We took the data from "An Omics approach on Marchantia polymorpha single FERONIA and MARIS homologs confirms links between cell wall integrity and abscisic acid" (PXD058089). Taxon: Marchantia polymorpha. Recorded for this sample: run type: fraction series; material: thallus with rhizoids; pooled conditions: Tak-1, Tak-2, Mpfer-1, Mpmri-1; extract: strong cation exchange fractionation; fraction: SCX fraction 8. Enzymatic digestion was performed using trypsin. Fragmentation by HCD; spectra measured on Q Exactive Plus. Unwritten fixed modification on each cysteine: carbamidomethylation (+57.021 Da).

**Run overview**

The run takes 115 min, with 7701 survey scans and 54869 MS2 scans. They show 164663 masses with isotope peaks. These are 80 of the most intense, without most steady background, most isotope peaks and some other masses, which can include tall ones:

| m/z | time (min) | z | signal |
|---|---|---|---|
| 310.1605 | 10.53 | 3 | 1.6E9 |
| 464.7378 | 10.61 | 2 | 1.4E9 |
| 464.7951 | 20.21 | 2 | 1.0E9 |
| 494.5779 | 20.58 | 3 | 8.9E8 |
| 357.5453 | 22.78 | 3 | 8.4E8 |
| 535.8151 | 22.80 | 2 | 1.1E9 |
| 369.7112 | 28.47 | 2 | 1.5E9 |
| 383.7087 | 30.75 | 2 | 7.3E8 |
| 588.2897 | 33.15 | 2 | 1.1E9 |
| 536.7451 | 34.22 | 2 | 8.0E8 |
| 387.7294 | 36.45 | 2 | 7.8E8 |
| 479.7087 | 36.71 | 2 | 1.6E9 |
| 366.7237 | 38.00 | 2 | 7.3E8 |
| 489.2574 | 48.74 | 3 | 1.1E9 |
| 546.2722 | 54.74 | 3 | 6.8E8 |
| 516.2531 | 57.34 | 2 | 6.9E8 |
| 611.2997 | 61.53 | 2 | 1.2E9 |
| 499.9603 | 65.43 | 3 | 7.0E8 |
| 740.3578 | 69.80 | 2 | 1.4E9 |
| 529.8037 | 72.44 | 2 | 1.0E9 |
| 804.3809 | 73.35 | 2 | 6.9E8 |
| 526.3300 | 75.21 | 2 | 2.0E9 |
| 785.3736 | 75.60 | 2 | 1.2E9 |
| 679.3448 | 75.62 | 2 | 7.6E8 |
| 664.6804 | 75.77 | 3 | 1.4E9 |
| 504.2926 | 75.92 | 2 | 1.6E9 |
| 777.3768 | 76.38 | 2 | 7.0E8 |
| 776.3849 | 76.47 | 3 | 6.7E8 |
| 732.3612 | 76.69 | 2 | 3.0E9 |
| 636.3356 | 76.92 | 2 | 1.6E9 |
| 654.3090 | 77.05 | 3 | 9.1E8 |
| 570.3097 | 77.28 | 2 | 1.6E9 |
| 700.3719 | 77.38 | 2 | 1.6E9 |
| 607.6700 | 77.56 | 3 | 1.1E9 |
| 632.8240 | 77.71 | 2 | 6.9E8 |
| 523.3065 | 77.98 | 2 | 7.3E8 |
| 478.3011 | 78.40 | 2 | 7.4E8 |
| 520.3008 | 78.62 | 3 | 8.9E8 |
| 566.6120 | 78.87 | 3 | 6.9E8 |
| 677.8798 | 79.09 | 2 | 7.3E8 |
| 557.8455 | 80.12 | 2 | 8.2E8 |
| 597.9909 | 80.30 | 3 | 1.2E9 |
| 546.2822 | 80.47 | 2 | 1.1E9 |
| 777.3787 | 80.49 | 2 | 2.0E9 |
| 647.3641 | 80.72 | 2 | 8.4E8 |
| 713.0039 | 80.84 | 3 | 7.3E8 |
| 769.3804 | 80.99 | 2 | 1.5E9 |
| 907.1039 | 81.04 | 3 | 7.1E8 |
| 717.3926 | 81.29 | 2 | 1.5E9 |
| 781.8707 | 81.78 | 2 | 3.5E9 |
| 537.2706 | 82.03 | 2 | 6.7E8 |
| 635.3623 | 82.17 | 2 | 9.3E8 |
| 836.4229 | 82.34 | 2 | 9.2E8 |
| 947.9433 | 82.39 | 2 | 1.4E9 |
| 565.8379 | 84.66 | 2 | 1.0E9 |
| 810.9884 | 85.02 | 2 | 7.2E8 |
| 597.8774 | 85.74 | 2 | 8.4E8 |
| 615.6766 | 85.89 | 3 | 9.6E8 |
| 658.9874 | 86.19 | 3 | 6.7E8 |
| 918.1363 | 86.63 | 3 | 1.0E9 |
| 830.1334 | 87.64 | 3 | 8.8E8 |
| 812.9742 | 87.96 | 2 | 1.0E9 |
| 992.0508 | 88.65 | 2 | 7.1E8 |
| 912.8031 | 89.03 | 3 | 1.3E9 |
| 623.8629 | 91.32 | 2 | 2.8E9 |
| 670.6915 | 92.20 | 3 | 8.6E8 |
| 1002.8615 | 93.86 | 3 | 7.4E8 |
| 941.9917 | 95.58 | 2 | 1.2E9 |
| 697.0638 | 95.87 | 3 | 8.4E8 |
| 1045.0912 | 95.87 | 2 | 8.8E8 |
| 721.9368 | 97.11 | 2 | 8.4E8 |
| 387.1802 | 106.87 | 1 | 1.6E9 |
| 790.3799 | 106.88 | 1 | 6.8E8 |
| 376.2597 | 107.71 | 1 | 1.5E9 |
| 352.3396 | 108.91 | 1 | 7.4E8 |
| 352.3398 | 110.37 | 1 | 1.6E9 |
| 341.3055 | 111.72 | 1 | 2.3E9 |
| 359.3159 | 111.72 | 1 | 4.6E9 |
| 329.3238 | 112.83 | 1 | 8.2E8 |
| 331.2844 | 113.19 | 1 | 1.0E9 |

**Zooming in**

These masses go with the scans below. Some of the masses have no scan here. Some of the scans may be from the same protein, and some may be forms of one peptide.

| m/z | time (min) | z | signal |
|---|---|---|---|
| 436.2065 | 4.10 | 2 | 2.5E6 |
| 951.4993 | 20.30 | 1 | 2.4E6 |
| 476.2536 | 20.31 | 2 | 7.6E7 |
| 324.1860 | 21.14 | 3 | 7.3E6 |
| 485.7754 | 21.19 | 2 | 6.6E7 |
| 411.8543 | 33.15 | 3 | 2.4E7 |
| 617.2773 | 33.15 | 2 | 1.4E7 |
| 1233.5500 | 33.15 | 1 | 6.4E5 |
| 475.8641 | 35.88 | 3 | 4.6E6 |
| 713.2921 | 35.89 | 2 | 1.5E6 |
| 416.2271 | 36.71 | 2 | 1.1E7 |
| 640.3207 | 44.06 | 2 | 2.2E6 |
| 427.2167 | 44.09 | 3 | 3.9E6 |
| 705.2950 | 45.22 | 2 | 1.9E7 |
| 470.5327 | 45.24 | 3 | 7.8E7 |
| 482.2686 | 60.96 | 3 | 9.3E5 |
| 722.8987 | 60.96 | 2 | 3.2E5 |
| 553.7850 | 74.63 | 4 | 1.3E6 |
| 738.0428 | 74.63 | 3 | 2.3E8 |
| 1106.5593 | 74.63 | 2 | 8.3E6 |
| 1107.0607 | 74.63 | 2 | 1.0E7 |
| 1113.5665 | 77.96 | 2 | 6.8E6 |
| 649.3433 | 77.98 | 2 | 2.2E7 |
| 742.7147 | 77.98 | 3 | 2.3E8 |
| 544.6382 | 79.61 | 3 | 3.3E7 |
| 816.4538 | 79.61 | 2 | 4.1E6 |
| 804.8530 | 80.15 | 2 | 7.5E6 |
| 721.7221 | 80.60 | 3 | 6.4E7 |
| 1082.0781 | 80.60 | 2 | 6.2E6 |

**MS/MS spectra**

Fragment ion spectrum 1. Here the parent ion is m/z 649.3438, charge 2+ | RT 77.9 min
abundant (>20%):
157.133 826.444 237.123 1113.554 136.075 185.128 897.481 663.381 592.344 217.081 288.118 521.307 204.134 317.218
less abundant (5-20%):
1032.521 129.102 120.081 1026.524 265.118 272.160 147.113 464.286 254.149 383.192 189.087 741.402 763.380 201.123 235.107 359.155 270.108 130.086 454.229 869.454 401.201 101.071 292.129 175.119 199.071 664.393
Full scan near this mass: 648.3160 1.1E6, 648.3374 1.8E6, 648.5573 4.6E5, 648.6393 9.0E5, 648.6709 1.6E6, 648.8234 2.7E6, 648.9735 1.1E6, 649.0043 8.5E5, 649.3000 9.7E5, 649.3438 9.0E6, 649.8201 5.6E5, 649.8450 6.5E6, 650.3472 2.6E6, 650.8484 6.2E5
Fragment annotation: 147.113 = y1 | 204.134 = y2 | 317.218 = y3 | 464.286 = y4 | 521.307 = y5 | 592.344 = y6 | 663.381 = y7 | 826.444 = y8 | 897.481 = y9 | 1026.524 = y10 | 1113.554 = y11 | 185.128 = b2 | 272.160 = b3 | 401.201 = b4 | 129.102 = y1-H2O | 130.086 = y1-NH3 | 254.149 = b3-H2O | 383.192 = b4-H2O | 454.229 = b5-H2O | 157.133 = a2 | 189.087 = int SE-CO | 199.071 = int SE-H2O | 201.123 = int LS | 217.081 = int SE | 235.107 = int AY | 270.108 = int SEA-H2O | 288.118 = int SEA | 120.081 = imm. F | 136.075 = imm. Y
Sequences that fit:
#1 ALSEAYAAGFLGK, 0.99
Protein: NADH dehydrogenase [ubiquinone] flavoprotein 1, mitochondrial (AXG93_977s1130, A0A176WBR8)

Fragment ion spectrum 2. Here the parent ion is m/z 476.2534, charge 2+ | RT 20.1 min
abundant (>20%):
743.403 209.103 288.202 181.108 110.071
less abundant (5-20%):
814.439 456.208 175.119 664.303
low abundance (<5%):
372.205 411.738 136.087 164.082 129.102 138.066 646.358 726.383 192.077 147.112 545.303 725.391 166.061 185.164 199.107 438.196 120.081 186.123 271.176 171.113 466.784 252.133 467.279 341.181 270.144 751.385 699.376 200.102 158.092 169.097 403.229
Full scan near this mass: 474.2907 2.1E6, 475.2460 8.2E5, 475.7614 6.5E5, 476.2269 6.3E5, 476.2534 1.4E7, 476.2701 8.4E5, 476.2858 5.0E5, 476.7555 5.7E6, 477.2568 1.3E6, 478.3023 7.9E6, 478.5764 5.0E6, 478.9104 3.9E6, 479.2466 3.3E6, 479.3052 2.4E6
Fragment annotation: 175.119 = y1 | 288.202 = y2 | 403.229 = y3 | 545.303 = y5 | 743.403 = y7 | 372.205 = y7++ | 814.439 = y8 | 209.103 = b2 | 664.303 = b7 | 158.092 = y1-NH3 | 271.176 = y2-NH3 | 725.391 = y7-H2O | 726.383 = y7-NH3 | 181.108 = a2 | 169.097 = int AP | 171.113 = int PT-CO | 199.107 = int PT | 252.133 = int APT-H2O | 270.144 = int APT | 341.181 = int APTA | 456.208 = int PTAAD | 110.071 = imm. H
Sequences that fit:
#1 HAPTAADLR, 0.99
Protein: a variant or close relative of Tyrosinase copper-binding domain-containing protein (Mp_5g14440, A0AAF6BIC2)

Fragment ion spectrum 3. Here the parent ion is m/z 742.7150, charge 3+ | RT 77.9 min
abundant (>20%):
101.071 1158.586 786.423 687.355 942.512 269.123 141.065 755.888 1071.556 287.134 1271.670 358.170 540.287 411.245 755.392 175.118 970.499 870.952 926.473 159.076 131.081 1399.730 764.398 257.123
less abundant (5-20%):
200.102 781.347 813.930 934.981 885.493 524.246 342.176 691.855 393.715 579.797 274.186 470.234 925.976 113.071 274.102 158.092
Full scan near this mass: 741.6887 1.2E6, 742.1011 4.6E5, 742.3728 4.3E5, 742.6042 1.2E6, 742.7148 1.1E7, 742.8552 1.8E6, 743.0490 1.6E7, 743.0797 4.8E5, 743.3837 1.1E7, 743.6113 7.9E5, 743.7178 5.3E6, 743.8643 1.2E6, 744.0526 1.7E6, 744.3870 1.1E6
Fragment annotation: 175.118 = y1 | 274.186 = y2 | 411.245 = y3 | 540.287 = y4 | 687.355 = y5 | 786.423 = y6 | 393.715 = y6++ | 885.493 = y7 | 942.512 = y8 | 1071.556 = y9 | 1158.586 = y10 | 579.797 = y10++ | 1271.670 = y11 | 1399.730 = y12 | 764.398 = y13++ | 813.930 = y14++ | 870.952 = y15++ | 934.981 = y16++ | 970.499 = y17++ | 159.076 = b2 | 287.134 = b3 | 358.170 = b4 | 158.092 = y1-NH3 | 691.855 = y12-NH3++ | 755.392 = y13-H2O++ | 755.888 = y13-NH3++ | 925.976 = y16-H2O++ | 926.473 = y16-NH3++ | 141.065 = b2-H2O | 269.123 = b3-H2O | 131.081 = a2 | 200.102 = int QA | 257.123 = int QQ | 274.102 = int SEG | 342.176 = int QNV | 470.234 = int QNVQ | 101.071 = imm. Q
Sequences that fit:
#1 GTQAQNVQQLSEGVVFEHVR, 0.99
Protein: a variant or close relative of Tyrosinase copper-binding domain-containing protein (Mp_5g14440, A0AAF6BIC2)

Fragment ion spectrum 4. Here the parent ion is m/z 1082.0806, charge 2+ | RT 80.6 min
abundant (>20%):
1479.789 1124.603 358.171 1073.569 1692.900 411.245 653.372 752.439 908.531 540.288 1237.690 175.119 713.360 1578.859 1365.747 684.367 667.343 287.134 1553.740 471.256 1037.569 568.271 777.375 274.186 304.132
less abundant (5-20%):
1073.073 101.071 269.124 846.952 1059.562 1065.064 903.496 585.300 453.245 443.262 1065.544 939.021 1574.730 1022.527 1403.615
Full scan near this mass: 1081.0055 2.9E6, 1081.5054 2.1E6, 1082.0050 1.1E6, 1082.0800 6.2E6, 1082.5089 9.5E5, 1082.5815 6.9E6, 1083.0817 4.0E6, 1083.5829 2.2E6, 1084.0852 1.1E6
Fragment annotation: 175.119 = y1 | 274.186 = y2 | 411.245 = y3 | 540.288 = y4 | 653.372 = y5 | 752.439 = y6 | 908.531 = y8 | 1037.569 = y9 | 1124.603 = y10 | 1237.690 = y11 | 1365.747 = y12 | 1479.789 = y13 | 1578.859 = y14 | 1692.900 = y15 | 846.952 = y15++ | 903.496 = y16++ | 939.021 = y17++ | 287.134 = b3 | 358.171 = b4 | 471.256 = b5 | 585.300 = b6 | 684.367 = b7 | 269.124 = b3-H2O | 453.245 = b5-H2O | 568.271 = b6-NH3 | 667.343 = b7-NH3 | 1022.527 = b10-NH3 | 443.262 = a5 | 1073.073 = prec-H2O++ | 1073.569 = prec-NH3++ | 101.071 = imm. Q
Sequences that fit:
#1 GTQALNVNQLSEGVVLEHVR, 0.99
Protein: a variant or close relative of Tyrosinase copper-binding domain-containing protein (Mp_5g14440, A0AAF6BIC2)

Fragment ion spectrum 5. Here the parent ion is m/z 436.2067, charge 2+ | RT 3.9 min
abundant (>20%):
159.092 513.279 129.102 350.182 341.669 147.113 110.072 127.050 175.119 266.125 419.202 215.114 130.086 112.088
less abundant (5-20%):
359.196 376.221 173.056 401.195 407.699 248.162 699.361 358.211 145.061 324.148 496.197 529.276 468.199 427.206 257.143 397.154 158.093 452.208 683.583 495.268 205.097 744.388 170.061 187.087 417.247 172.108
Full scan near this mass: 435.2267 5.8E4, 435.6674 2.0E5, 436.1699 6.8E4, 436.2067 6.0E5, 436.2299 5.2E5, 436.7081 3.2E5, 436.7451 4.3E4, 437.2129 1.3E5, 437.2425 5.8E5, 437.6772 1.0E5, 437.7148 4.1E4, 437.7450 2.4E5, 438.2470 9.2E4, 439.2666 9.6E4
Fragment annotation: 147.113 = y1 | 248.162 = y2 | 376.221 = y3 | 513.279 = y4 | 257.143 = y4++ | 699.361 = y5 | 350.182 = y5++ | 407.699 = y6++ | 173.056 = b2 | 496.197 = b4 | 129.102 = y1-H2O | 130.086 = y1-NH3 | 358.211 = y3-H2O | 359.196 = y3-NH3 | 495.268 = y4-H2O | 341.669 = y5-NH3++ | 145.061 = a2 | 468.199 = a4 | 427.206 = prec-H2O++ | 266.125 = int HQ | 324.148 = int WH | 452.208 = int WHQ | 110.072 = imm. H | 159.092 = imm. W
Sequences that fit:
#1 GDWHQTK, 0.99
Protein: NADH dehydrogenase [ubiquinone] flavoprotein 1, mitochondrial (AXG93_977s1130, A0A176WBR8)

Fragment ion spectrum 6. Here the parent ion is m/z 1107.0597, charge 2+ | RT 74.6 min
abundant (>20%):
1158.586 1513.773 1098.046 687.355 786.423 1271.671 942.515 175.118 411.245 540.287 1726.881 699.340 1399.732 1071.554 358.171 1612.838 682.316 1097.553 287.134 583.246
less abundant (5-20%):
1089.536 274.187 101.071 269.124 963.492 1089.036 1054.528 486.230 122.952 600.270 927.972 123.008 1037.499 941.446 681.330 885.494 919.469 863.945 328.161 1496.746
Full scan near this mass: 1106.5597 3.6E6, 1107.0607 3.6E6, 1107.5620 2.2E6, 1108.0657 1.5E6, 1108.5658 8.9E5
Fragment annotation: 175.118 = y1 | 274.187 = y2 | 411.245 = y3 | 540.287 = y4 | 687.355 = y5 | 786.423 = y6 | 885.494 = y7 | 942.515 = y8 | 1071.554 = y9 | 1158.586 = y10 | 1271.671 = y11 | 1399.732 = y12 | 1513.773 = y13 | 1612.838 = y14 | 1726.881 = y15 | 863.945 = y15++ | 927.972 = y16++ | 963.492 = y17++ | 287.134 = b3 | 358.171 = b4 | 486.230 = b5 | 600.270 = b6 | 699.340 = b7 | 941.446 = b9 | 1054.528 = b10 | 1496.746 = y13-NH3 | 919.469 = y16-NH3++ | 269.124 = b3-H2O | 583.246 = b6-NH3 | 681.330 = b7-H2O | 682.316 = b7-NH3 | 1037.499 = b10-NH3 | 1097.553 = prec-H2O++ | 1098.046 = prec-NH3++ | 328.161 = int QAQ | 101.071 = imm. Q
Sequences that fit:
#1 GTQAQNVNQLSEGVVFEHVR with an M+1 precursor, 0.99
Protein: a variant or close relative of Tyrosinase copper-binding domain-containing protein (Mp_5g14440, A0AAF6BIC2)

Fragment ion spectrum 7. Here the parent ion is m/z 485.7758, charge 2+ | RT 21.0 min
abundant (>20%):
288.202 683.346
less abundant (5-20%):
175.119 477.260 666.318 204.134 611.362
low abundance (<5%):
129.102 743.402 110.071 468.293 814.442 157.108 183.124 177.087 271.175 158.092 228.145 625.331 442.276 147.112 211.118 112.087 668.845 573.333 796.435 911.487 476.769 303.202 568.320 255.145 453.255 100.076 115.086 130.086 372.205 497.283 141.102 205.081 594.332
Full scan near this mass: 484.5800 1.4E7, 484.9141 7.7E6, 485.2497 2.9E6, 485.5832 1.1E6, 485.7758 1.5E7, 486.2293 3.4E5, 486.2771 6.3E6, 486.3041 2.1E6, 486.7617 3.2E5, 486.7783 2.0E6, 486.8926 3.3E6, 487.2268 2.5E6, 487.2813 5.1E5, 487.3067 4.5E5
Fragment annotation: 175.119 = y1 | 288.202 = y2 | 743.402 = y7 | 372.205 = y7++ | 814.442 = y8 | 228.145 = b2 | 497.283 = b5 | 568.320 = b6 | 683.346 = b7 | 796.435 = b8 | 157.108 = y1-H2O | 158.092 = y1-NH3 | 271.175 = y2-NH3 | 211.118 = b2-NH3 | 666.318 = b7-NH3 | 476.769 = prec-H2O++ | 477.260 = prec-NH3++ | 112.087 = imm. R-NH3
Sequences that fit:
#1 RAPTAADLR, 0.99
Protein: a variant or close relative of Tyrosinase copper-binding domain-containing protein (Mp_5g14440, A0AAF6BIC2)

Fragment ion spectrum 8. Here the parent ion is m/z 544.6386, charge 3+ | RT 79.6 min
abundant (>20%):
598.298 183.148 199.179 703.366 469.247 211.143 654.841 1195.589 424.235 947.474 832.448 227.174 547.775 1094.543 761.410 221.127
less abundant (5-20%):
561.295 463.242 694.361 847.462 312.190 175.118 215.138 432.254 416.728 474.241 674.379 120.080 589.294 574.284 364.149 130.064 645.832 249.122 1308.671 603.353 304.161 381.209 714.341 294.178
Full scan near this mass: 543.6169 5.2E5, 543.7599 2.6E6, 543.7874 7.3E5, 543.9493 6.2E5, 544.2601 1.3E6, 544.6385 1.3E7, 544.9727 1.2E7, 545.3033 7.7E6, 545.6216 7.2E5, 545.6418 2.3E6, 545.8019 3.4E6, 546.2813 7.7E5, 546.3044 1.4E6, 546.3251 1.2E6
Fragment annotation: 175.118 = y1 | 304.161 = y2 | 432.254 = y3 | 561.295 = y4 | 674.379 = y5 | 761.410 = y6 | 381.209 = y6++ | 832.448 = y7 | 416.728 = y7++ | 947.474 = y8 | 474.241 = y8++ | 1094.543 = y9 | 547.775 = y9++ | 1195.589 = y10 | 598.298 = y10++ | 1308.671 = y11 | 654.841 = y11++ | 703.366 = y12++ | 469.247 = y12+++ | 227.174 = b2 | 589.294 = y10-H2O++ | 645.832 = y11-H2O++ | 694.361 = y12-H2O++ | 199.179 = a2 | 183.148 = int LP-CO | 211.143 = int LP | 215.138 = int LT | 221.127 = int TF-CO | 249.122 = int TF | 294.178 = int PLT-H2O | 312.190 = int PLT | 364.149 = int TFD | 574.284 = int PLTFD | 120.080 = imm. F
Sequences that fit:
#1 ILPLTFDASLEKER, 0.99
Protein: a variant or close relative of Tyrosinase copper-binding domain-containing protein (Mp_5g14440, A0AAF6BIC2)

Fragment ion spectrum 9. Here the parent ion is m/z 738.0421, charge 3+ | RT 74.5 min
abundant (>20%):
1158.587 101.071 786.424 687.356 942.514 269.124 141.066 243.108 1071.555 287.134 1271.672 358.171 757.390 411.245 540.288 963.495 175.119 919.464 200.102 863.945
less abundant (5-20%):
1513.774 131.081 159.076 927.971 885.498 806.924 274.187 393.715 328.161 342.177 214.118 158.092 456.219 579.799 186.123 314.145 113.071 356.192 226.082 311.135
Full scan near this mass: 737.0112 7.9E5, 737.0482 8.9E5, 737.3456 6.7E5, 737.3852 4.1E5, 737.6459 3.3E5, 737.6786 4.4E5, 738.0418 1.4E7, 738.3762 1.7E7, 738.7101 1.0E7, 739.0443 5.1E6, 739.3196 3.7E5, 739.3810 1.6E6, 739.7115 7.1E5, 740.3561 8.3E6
Fragment annotation: 175.119 = y1 | 274.187 = y2 | 411.245 = y3 | 540.288 = y4 | 687.356 = y5 | 786.424 = y6 | 393.715 = y6++ | 885.498 = y7 | 942.514 = y8 | 1071.555 = y9 | 1158.587 = y10 | 579.799 = y10++ | 1271.672 = y11 | 1513.774 = y13 | 757.390 = y13++ | 806.924 = y14++ | 863.945 = y15++ | 927.971 = y16++ | 963.495 = y17++ | 159.076 = b2 | 287.134 = b3 | 358.171 = b4 | 158.092 = y1-NH3 | 919.464 = y16-NH3++ | 141.066 = b2-H2O | 269.124 = b3-H2O | 131.081 = a2 | 186.123 = int NV-CO | 200.102 = int QA | 214.118 = int NV | 243.108 = int QN | 314.145 = int AQN | 328.161 = int QAQ | 342.177 = int QNV | 356.192 = int NQL | 456.219 = int QNVN | 101.071 = imm. Q
Sequences that fit:
#1 GTQAQNVNQLSEGVVFEHVR, 0.99
Protein: a variant or close relative of Tyrosinase copper-binding domain-containing protein (Mp_5g14440, A0AAF6BIC2)

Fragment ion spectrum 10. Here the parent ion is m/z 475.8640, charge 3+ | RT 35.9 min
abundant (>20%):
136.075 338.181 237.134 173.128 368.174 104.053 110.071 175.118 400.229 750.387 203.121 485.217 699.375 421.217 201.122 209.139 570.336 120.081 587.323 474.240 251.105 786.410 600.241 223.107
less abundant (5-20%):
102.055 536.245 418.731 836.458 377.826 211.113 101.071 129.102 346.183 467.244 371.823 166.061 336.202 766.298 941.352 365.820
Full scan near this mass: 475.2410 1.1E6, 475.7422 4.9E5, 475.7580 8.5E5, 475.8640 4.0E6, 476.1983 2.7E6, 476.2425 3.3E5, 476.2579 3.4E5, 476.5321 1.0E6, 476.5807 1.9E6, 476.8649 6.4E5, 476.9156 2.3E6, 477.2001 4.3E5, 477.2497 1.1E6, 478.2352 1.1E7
Fragment annotation: 175.118 = y1 | 338.181 = y2 | 485.217 = y3 | 600.241 = y4 | 368.174 = b3 | 467.244 = b4 | 421.217 = y3-CH4SO | 536.245 = y4-CH4SO | 766.298 = y6-CH4SO | 203.121 = a2 | 209.139 = int VH-CO | 237.134 = int VH | 336.202 = int VHV | 102.055 = imm. E | 104.053 = imm. M | 110.071 = imm. H | 136.075 = imm. Y
Sequences that fit:
#1 MVHVEDDDM[Oxidation]YR, 0.99
Protein: a variant or close relative of Tyrosinase copper-binding domain-containing protein (Mp_5g14440, A0AAF6BIC2)
Probably mixed in: YSEGLPGAR (2+), giving 400.229 = y4 | 570.336 = y6 | 699.375 = y7 | 786.410 = y8

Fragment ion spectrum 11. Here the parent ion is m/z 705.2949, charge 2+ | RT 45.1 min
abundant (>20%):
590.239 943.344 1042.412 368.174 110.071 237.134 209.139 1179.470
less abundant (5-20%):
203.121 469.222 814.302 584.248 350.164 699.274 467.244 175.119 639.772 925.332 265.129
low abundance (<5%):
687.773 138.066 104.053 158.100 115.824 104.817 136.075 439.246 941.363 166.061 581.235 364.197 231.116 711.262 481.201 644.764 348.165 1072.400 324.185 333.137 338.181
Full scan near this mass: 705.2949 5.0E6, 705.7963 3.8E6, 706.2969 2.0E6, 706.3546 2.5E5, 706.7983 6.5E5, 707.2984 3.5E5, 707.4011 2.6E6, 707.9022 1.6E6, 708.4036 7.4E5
Relative to scan 10, this peptide measures about 15.99 Da lighter. Recurring here: scan 10's b3, b4, y1 and y2. Shifted by that mass: that scan's y3 to 469.222, y4 to 584.248.
Fragment annotation: 175.119 = y1 | 338.181 = y2 | 469.222 = y3 | 584.248 = y4 | 699.274 = y5 | 814.302 = y6 | 943.344 = y7 | 1042.412 = y8 | 1179.470 = y9 | 590.239 = y9++ | 639.772 = y10++ | 231.116 = b2 | 368.174 = b3 | 467.244 = b4 | 941.363 = b8 | 1072.400 = b9 | 925.332 = y7-H2O | 581.235 = y9-H2O++ | 350.164 = b3-H2O | 203.121 = a2 | 439.246 = a4 | 209.139 = int VH-CO | 237.134 = int VH | 481.201 = int HVED | 104.053 = imm. M | 110.071 = imm. H | 136.075 = imm. Y
Sequences that fit:
#1 MVHVEDDDMYR, 0.99
Protein: a variant or close relative of Tyrosinase copper-binding domain-containing protein (Mp_5g14440, A0AAF6BIC2)

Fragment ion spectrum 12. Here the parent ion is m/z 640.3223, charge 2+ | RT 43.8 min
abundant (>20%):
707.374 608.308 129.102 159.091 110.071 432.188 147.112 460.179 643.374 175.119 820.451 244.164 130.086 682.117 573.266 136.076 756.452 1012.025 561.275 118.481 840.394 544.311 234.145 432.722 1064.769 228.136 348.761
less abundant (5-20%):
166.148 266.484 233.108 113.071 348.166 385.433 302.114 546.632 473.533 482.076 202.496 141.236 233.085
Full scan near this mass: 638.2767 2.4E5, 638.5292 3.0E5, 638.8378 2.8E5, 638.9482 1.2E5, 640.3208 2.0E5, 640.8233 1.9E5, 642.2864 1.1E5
Fragment annotation: 147.112 = y1 | 608.308 = y5 | 707.374 = y6 | 820.451 = y7 | 460.179 = b4 | 573.266 = b5 | 129.102 = y1-H2O | 130.086 = y1-NH3 | 544.311 = y5-CH4SO | 643.374 = y6-CH4SO | 840.394 = b8-H2O | 432.188 = a4 | 159.091 = imm. W
Sequences that fit:
#1 GTDWIVGEM[Oxidation]KK, 0.90
Protein: NADH dehydrogenase [ubiquinone] flavoprotein 1, mitochondrial (AXG93_977s1130, A0A176WBR8)

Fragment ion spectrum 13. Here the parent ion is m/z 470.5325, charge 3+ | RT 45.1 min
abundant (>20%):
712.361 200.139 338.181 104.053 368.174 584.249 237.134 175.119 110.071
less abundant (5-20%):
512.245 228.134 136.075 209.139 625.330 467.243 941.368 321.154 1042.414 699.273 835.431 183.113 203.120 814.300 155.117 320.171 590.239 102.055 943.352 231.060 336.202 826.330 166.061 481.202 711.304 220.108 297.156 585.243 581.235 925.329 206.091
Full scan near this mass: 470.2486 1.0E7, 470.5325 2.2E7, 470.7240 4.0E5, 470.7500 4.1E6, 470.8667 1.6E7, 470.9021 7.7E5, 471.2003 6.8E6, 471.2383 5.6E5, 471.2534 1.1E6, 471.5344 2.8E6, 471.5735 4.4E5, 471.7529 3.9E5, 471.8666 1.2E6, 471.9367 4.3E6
Same neutral mass as scan 11, at another charge and at about the same time. Recurring here: that scan's y1, y2, y4, y5, y6, y7, y8 and y9++.
Fragment annotation: 175.119 = y1 | 338.181 = y2 | 584.249 = y4 | 699.273 = y5 | 814.300 = y6 | 943.352 = y7 | 1042.414 = y8 | 590.239 = y9++ | 368.174 = b3 | 467.243 = b4 | 711.304 = b6 | 826.330 = b7 | 941.368 = b8 | 320.171 = y2-H2O | 321.154 = y2-NH3 | 925.329 = y7-H2O | 581.235 = y9-H2O++ | 203.120 = a2 | 209.139 = int VH-CO | 231.060 = int DD | 237.134 = int VH | 336.202 = int VHV | 481.202 = int HVED | 102.055 = imm. E | 104.053 = imm. M | 110.071 = imm. H | 136.075 = imm. Y
Sequences that fit:
#1 MVHVEDDDMYR, 0.99
Protein: a variant or close relative of Tyrosinase copper-binding domain-containing protein (Mp_5g14440, A0AAF6BIC2)

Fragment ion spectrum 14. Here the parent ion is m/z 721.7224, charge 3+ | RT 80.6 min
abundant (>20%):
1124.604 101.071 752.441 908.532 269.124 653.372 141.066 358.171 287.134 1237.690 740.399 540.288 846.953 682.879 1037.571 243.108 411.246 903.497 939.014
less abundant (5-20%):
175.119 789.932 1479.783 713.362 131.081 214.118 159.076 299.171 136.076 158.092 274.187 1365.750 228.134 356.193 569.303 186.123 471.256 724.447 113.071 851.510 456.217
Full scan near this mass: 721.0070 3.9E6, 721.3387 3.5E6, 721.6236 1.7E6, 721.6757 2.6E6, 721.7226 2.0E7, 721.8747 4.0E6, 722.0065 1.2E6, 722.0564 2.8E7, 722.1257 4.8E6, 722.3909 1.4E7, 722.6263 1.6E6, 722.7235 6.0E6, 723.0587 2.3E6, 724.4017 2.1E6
Same neutral mass as scan 4, in a different charge state and at about the same time. The peaks in common include that scan's y9, y10, y11, y12, y13, y15++, y16++ and y17++.
Fragment annotation: 175.119 = y1 | 274.187 = y2 | 411.246 = y3 | 540.288 = y4 | 653.372 = y5 | 752.441 = y6 | 851.510 = y7 | 908.532 = y8 | 1037.571 = y9 | 1124.604 = y10 | 1237.690 = y11 | 1365.750 = y12 | 1479.783 = y13 | 740.399 = y13++ | 789.932 = y14++ | 846.953 = y15++ | 903.497 = y16++ | 939.014 = y17++ | 159.076 = b2 | 287.134 = b3 | 358.171 = b4 | 471.256 = b5 | 158.092 = y1-NH3 | 141.066 = b2-H2O | 269.124 = b3-H2O | 131.081 = a2 | 186.123 = int NV-CO | 214.118 = int NV | 228.134 = int LN | 243.108 = int NQ | 299.171 = int ALN | 356.193 = int NQL | 456.217 = int NVNQ | 101.071 = imm. Q
Sequences that fit:
#1 GTQALNVNQLSEGVVLEHVR, 0.99
Protein: a variant or close relative of Tyrosinase copper-binding domain-containing protein (Mp_5g14440, A0AAF6BIC2)

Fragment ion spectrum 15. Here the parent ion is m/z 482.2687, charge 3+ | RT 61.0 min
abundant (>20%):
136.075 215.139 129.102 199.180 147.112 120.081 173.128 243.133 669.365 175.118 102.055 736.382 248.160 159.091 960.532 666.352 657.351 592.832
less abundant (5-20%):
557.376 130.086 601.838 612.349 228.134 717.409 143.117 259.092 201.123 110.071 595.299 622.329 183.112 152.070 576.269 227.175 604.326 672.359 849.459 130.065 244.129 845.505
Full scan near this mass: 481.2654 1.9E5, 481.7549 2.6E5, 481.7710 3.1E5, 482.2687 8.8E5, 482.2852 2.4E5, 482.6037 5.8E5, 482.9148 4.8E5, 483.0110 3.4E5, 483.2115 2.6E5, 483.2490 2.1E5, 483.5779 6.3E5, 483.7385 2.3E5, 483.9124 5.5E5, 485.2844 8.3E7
Fragment annotation: 147.112 = y1 | 248.160 = y2 | 604.326 = y5 | 717.409 = y6 | 845.505 = y7 | 960.532 = y8 | 601.838 = y10++ | 666.352 = y11++ | 243.133 = b2 | 129.102 = y1-H2O | 130.086 = y1-NH3 | 592.832 = y10-H2O++ | 657.351 = y11-H2O++ | 215.139 = a2 | 102.055 = imm. E
Sequences that fit:
#1 LEEIDKLQEVTK, 0.99
Protein: NADH dehydrogenase [ubiquinone] flavoprotein 1, mitochondrial (AXG93_977s1130, A0A176WBR8)

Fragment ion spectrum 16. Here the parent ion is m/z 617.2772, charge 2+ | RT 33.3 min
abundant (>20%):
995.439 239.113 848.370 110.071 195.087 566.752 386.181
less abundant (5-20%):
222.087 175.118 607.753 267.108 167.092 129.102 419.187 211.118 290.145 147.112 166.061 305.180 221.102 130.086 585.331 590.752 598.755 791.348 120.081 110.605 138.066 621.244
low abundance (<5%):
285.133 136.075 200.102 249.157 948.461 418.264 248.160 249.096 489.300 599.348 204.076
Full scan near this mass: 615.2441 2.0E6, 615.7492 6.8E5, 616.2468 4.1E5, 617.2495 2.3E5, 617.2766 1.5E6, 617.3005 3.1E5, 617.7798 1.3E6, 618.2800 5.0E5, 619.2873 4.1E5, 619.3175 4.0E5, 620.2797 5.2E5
Fragment annotation: 175.118 = y1 | 290.145 = y2 | 419.187 = y3 | 621.244 = y5 | 791.348 = y7 | 848.370 = y8 | 995.439 = y9 | 566.752 = y10++ | 239.113 = b2 | 386.181 = b3 | 221.102 = b2-H2O | 211.118 = a2 | 285.133 = int HF | 110.071 = imm. H | 120.081 = imm. F
Sequences that fit:
#1 THFGGLSDEDR, 0.99
Protein: NADH dehydrogenase [ubiquinone] flavoprotein 1, mitochondrial (AXG93_977s1130, A0A176WBR8)

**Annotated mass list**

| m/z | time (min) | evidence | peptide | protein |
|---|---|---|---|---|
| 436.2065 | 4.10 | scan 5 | GDWHQTK | NADH dehydrogenase [ubiquinone] flavoprotein 1, mitochondrial (A0A176WBR8) |
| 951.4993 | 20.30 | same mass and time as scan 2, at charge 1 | HAPTAADLR | a variant or close relative of Tyrosinase copper-binding domain-containing protein (A0AAF6BIC2) |
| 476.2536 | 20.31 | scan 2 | HAPTAADLR | a variant or close relative of Tyrosinase copper-binding domain-containing protein (A0AAF6BIC2) |
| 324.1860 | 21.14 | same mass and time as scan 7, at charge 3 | RAPTAADLR | a variant or close relative of Tyrosinase copper-binding domain-containing protein (A0AAF6BIC2) |
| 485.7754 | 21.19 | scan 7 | RAPTAADLR | a variant or close relative of Tyrosinase copper-binding domain-containing protein (A0AAF6BIC2) |
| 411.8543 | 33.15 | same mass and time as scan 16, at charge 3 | THFGGLSDEDR | NADH dehydrogenase [ubiquinone] flavoprotein 1, mitochondrial (A0A176WBR8) |
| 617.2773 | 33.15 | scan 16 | THFGGLSDEDR | NADH dehydrogenase [ubiquinone] flavoprotein 1, mitochondrial (A0A176WBR8) |
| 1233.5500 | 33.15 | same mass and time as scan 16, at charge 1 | THFGGLSDEDR | NADH dehydrogenase [ubiquinone] flavoprotein 1, mitochondrial (A0A176WBR8) |
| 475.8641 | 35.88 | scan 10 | MVHVEDDDM[Oxidation]YR | a variant or close relative of Tyrosinase copper-binding domain-containing protein (A0AAF6BIC2) |
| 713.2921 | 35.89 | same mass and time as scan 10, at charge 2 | MVHVEDDDM[Oxidation]YR | a variant or close relative of Tyrosinase copper-binding domain-containing protein (A0AAF6BIC2) |
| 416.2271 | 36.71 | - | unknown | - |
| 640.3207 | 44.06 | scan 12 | GTDWIVGEM[Oxidation]KK | NADH dehydrogenase [ubiquinone] flavoprotein 1, mitochondrial (A0A176WBR8) |
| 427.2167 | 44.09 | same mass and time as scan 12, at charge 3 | GTDWIVGEM[Oxidation]KK | NADH dehydrogenase [ubiquinone] flavoprotein 1, mitochondrial (A0A176WBR8) |
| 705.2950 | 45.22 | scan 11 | MVHVEDDDMYR | a variant or close relative of Tyrosinase copper-binding domain-containing protein (A0AAF6BIC2) |
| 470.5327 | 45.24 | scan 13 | MVHVEDDDMYR | a variant or close relative of Tyrosinase copper-binding domain-containing protein (A0AAF6BIC2) |
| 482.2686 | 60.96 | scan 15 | LEEIDKLQEVTK | NADH dehydrogenase [ubiquinone] flavoprotein 1, mitochondrial (A0A176WBR8) |
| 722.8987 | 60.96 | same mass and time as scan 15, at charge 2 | LEEIDKLQEVTK | NADH dehydrogenase [ubiquinone] flavoprotein 1, mitochondrial (A0A176WBR8) |
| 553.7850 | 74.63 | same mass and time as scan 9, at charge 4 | GTQAQNVNQLSEGVVFEHVR | a variant or close relative of Tyrosinase copper-binding domain-containing protein (A0AAF6BIC2) |
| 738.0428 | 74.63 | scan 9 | GTQAQNVNQLSEGVVFEHVR | a variant or close relative of Tyrosinase copper-binding domain-containing protein (A0AAF6BIC2) |
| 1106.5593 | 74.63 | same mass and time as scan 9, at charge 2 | GTQAQNVNQLSEGVVFEHVR | a variant or close relative of Tyrosinase copper-binding domain-containing protein (A0AAF6BIC2) |
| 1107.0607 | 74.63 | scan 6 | GTQAQNVNQLSEGVVFEHVR with an M+1 precursor | a variant or close relative of Tyrosinase copper-binding domain-containing protein (A0AAF6BIC2) |
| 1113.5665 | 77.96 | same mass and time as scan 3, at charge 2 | GTQAQNVQQLSEGVVFEHVR | a variant or close relative of Tyrosinase copper-binding domain-containing protein (A0AAF6BIC2) |
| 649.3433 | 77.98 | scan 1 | ALSEAYAAGFLGK | NADH dehydrogenase [ubiquinone] flavoprotein 1, mitochondrial (A0A176WBR8) |
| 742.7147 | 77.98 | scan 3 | GTQAQNVQQLSEGVVFEHVR | a variant or close relative of Tyrosinase copper-binding domain-containing protein (A0AAF6BIC2) |
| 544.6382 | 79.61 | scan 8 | ILPLTFDASLEKER | a variant or close relative of Tyrosinase copper-binding domain-containing protein (A0AAF6BIC2) |
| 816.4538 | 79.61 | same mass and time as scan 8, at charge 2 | ILPLTFDASLEKER | a variant or close relative of Tyrosinase copper-binding domain-containing protein (A0AAF6BIC2) |
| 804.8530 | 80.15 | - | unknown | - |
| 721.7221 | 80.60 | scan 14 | GTQALNVNQLSEGVVLEHVR | a variant or close relative of Tyrosinase copper-binding domain-containing protein (A0AAF6BIC2) |
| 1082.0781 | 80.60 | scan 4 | GTQALNVNQLSEGVVLEHVR | a variant or close relative of Tyrosinase copper-binding domain-containing protein (A0AAF6BIC2) |

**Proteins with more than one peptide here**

- Scans 1, 5, 12, 15 and 16: 5 peptides of NADH dehydrogenase [ubiquinone] flavoprotein 1, mitochondrial (AXG93_977s1130, A0A176WBR8). These scans cover residues 115-125, 145-151, 157-167, 257-269 and 491-502 of its 550 residues.
- Scans 2, 3, 4, 6, 7, 8, 9, 10, 11, 13 and 14: 7 peptides of Tyrosinase copper-binding domain-containing protein (Mp_5g14440, A0AAF6BIC2) or of its close relatives.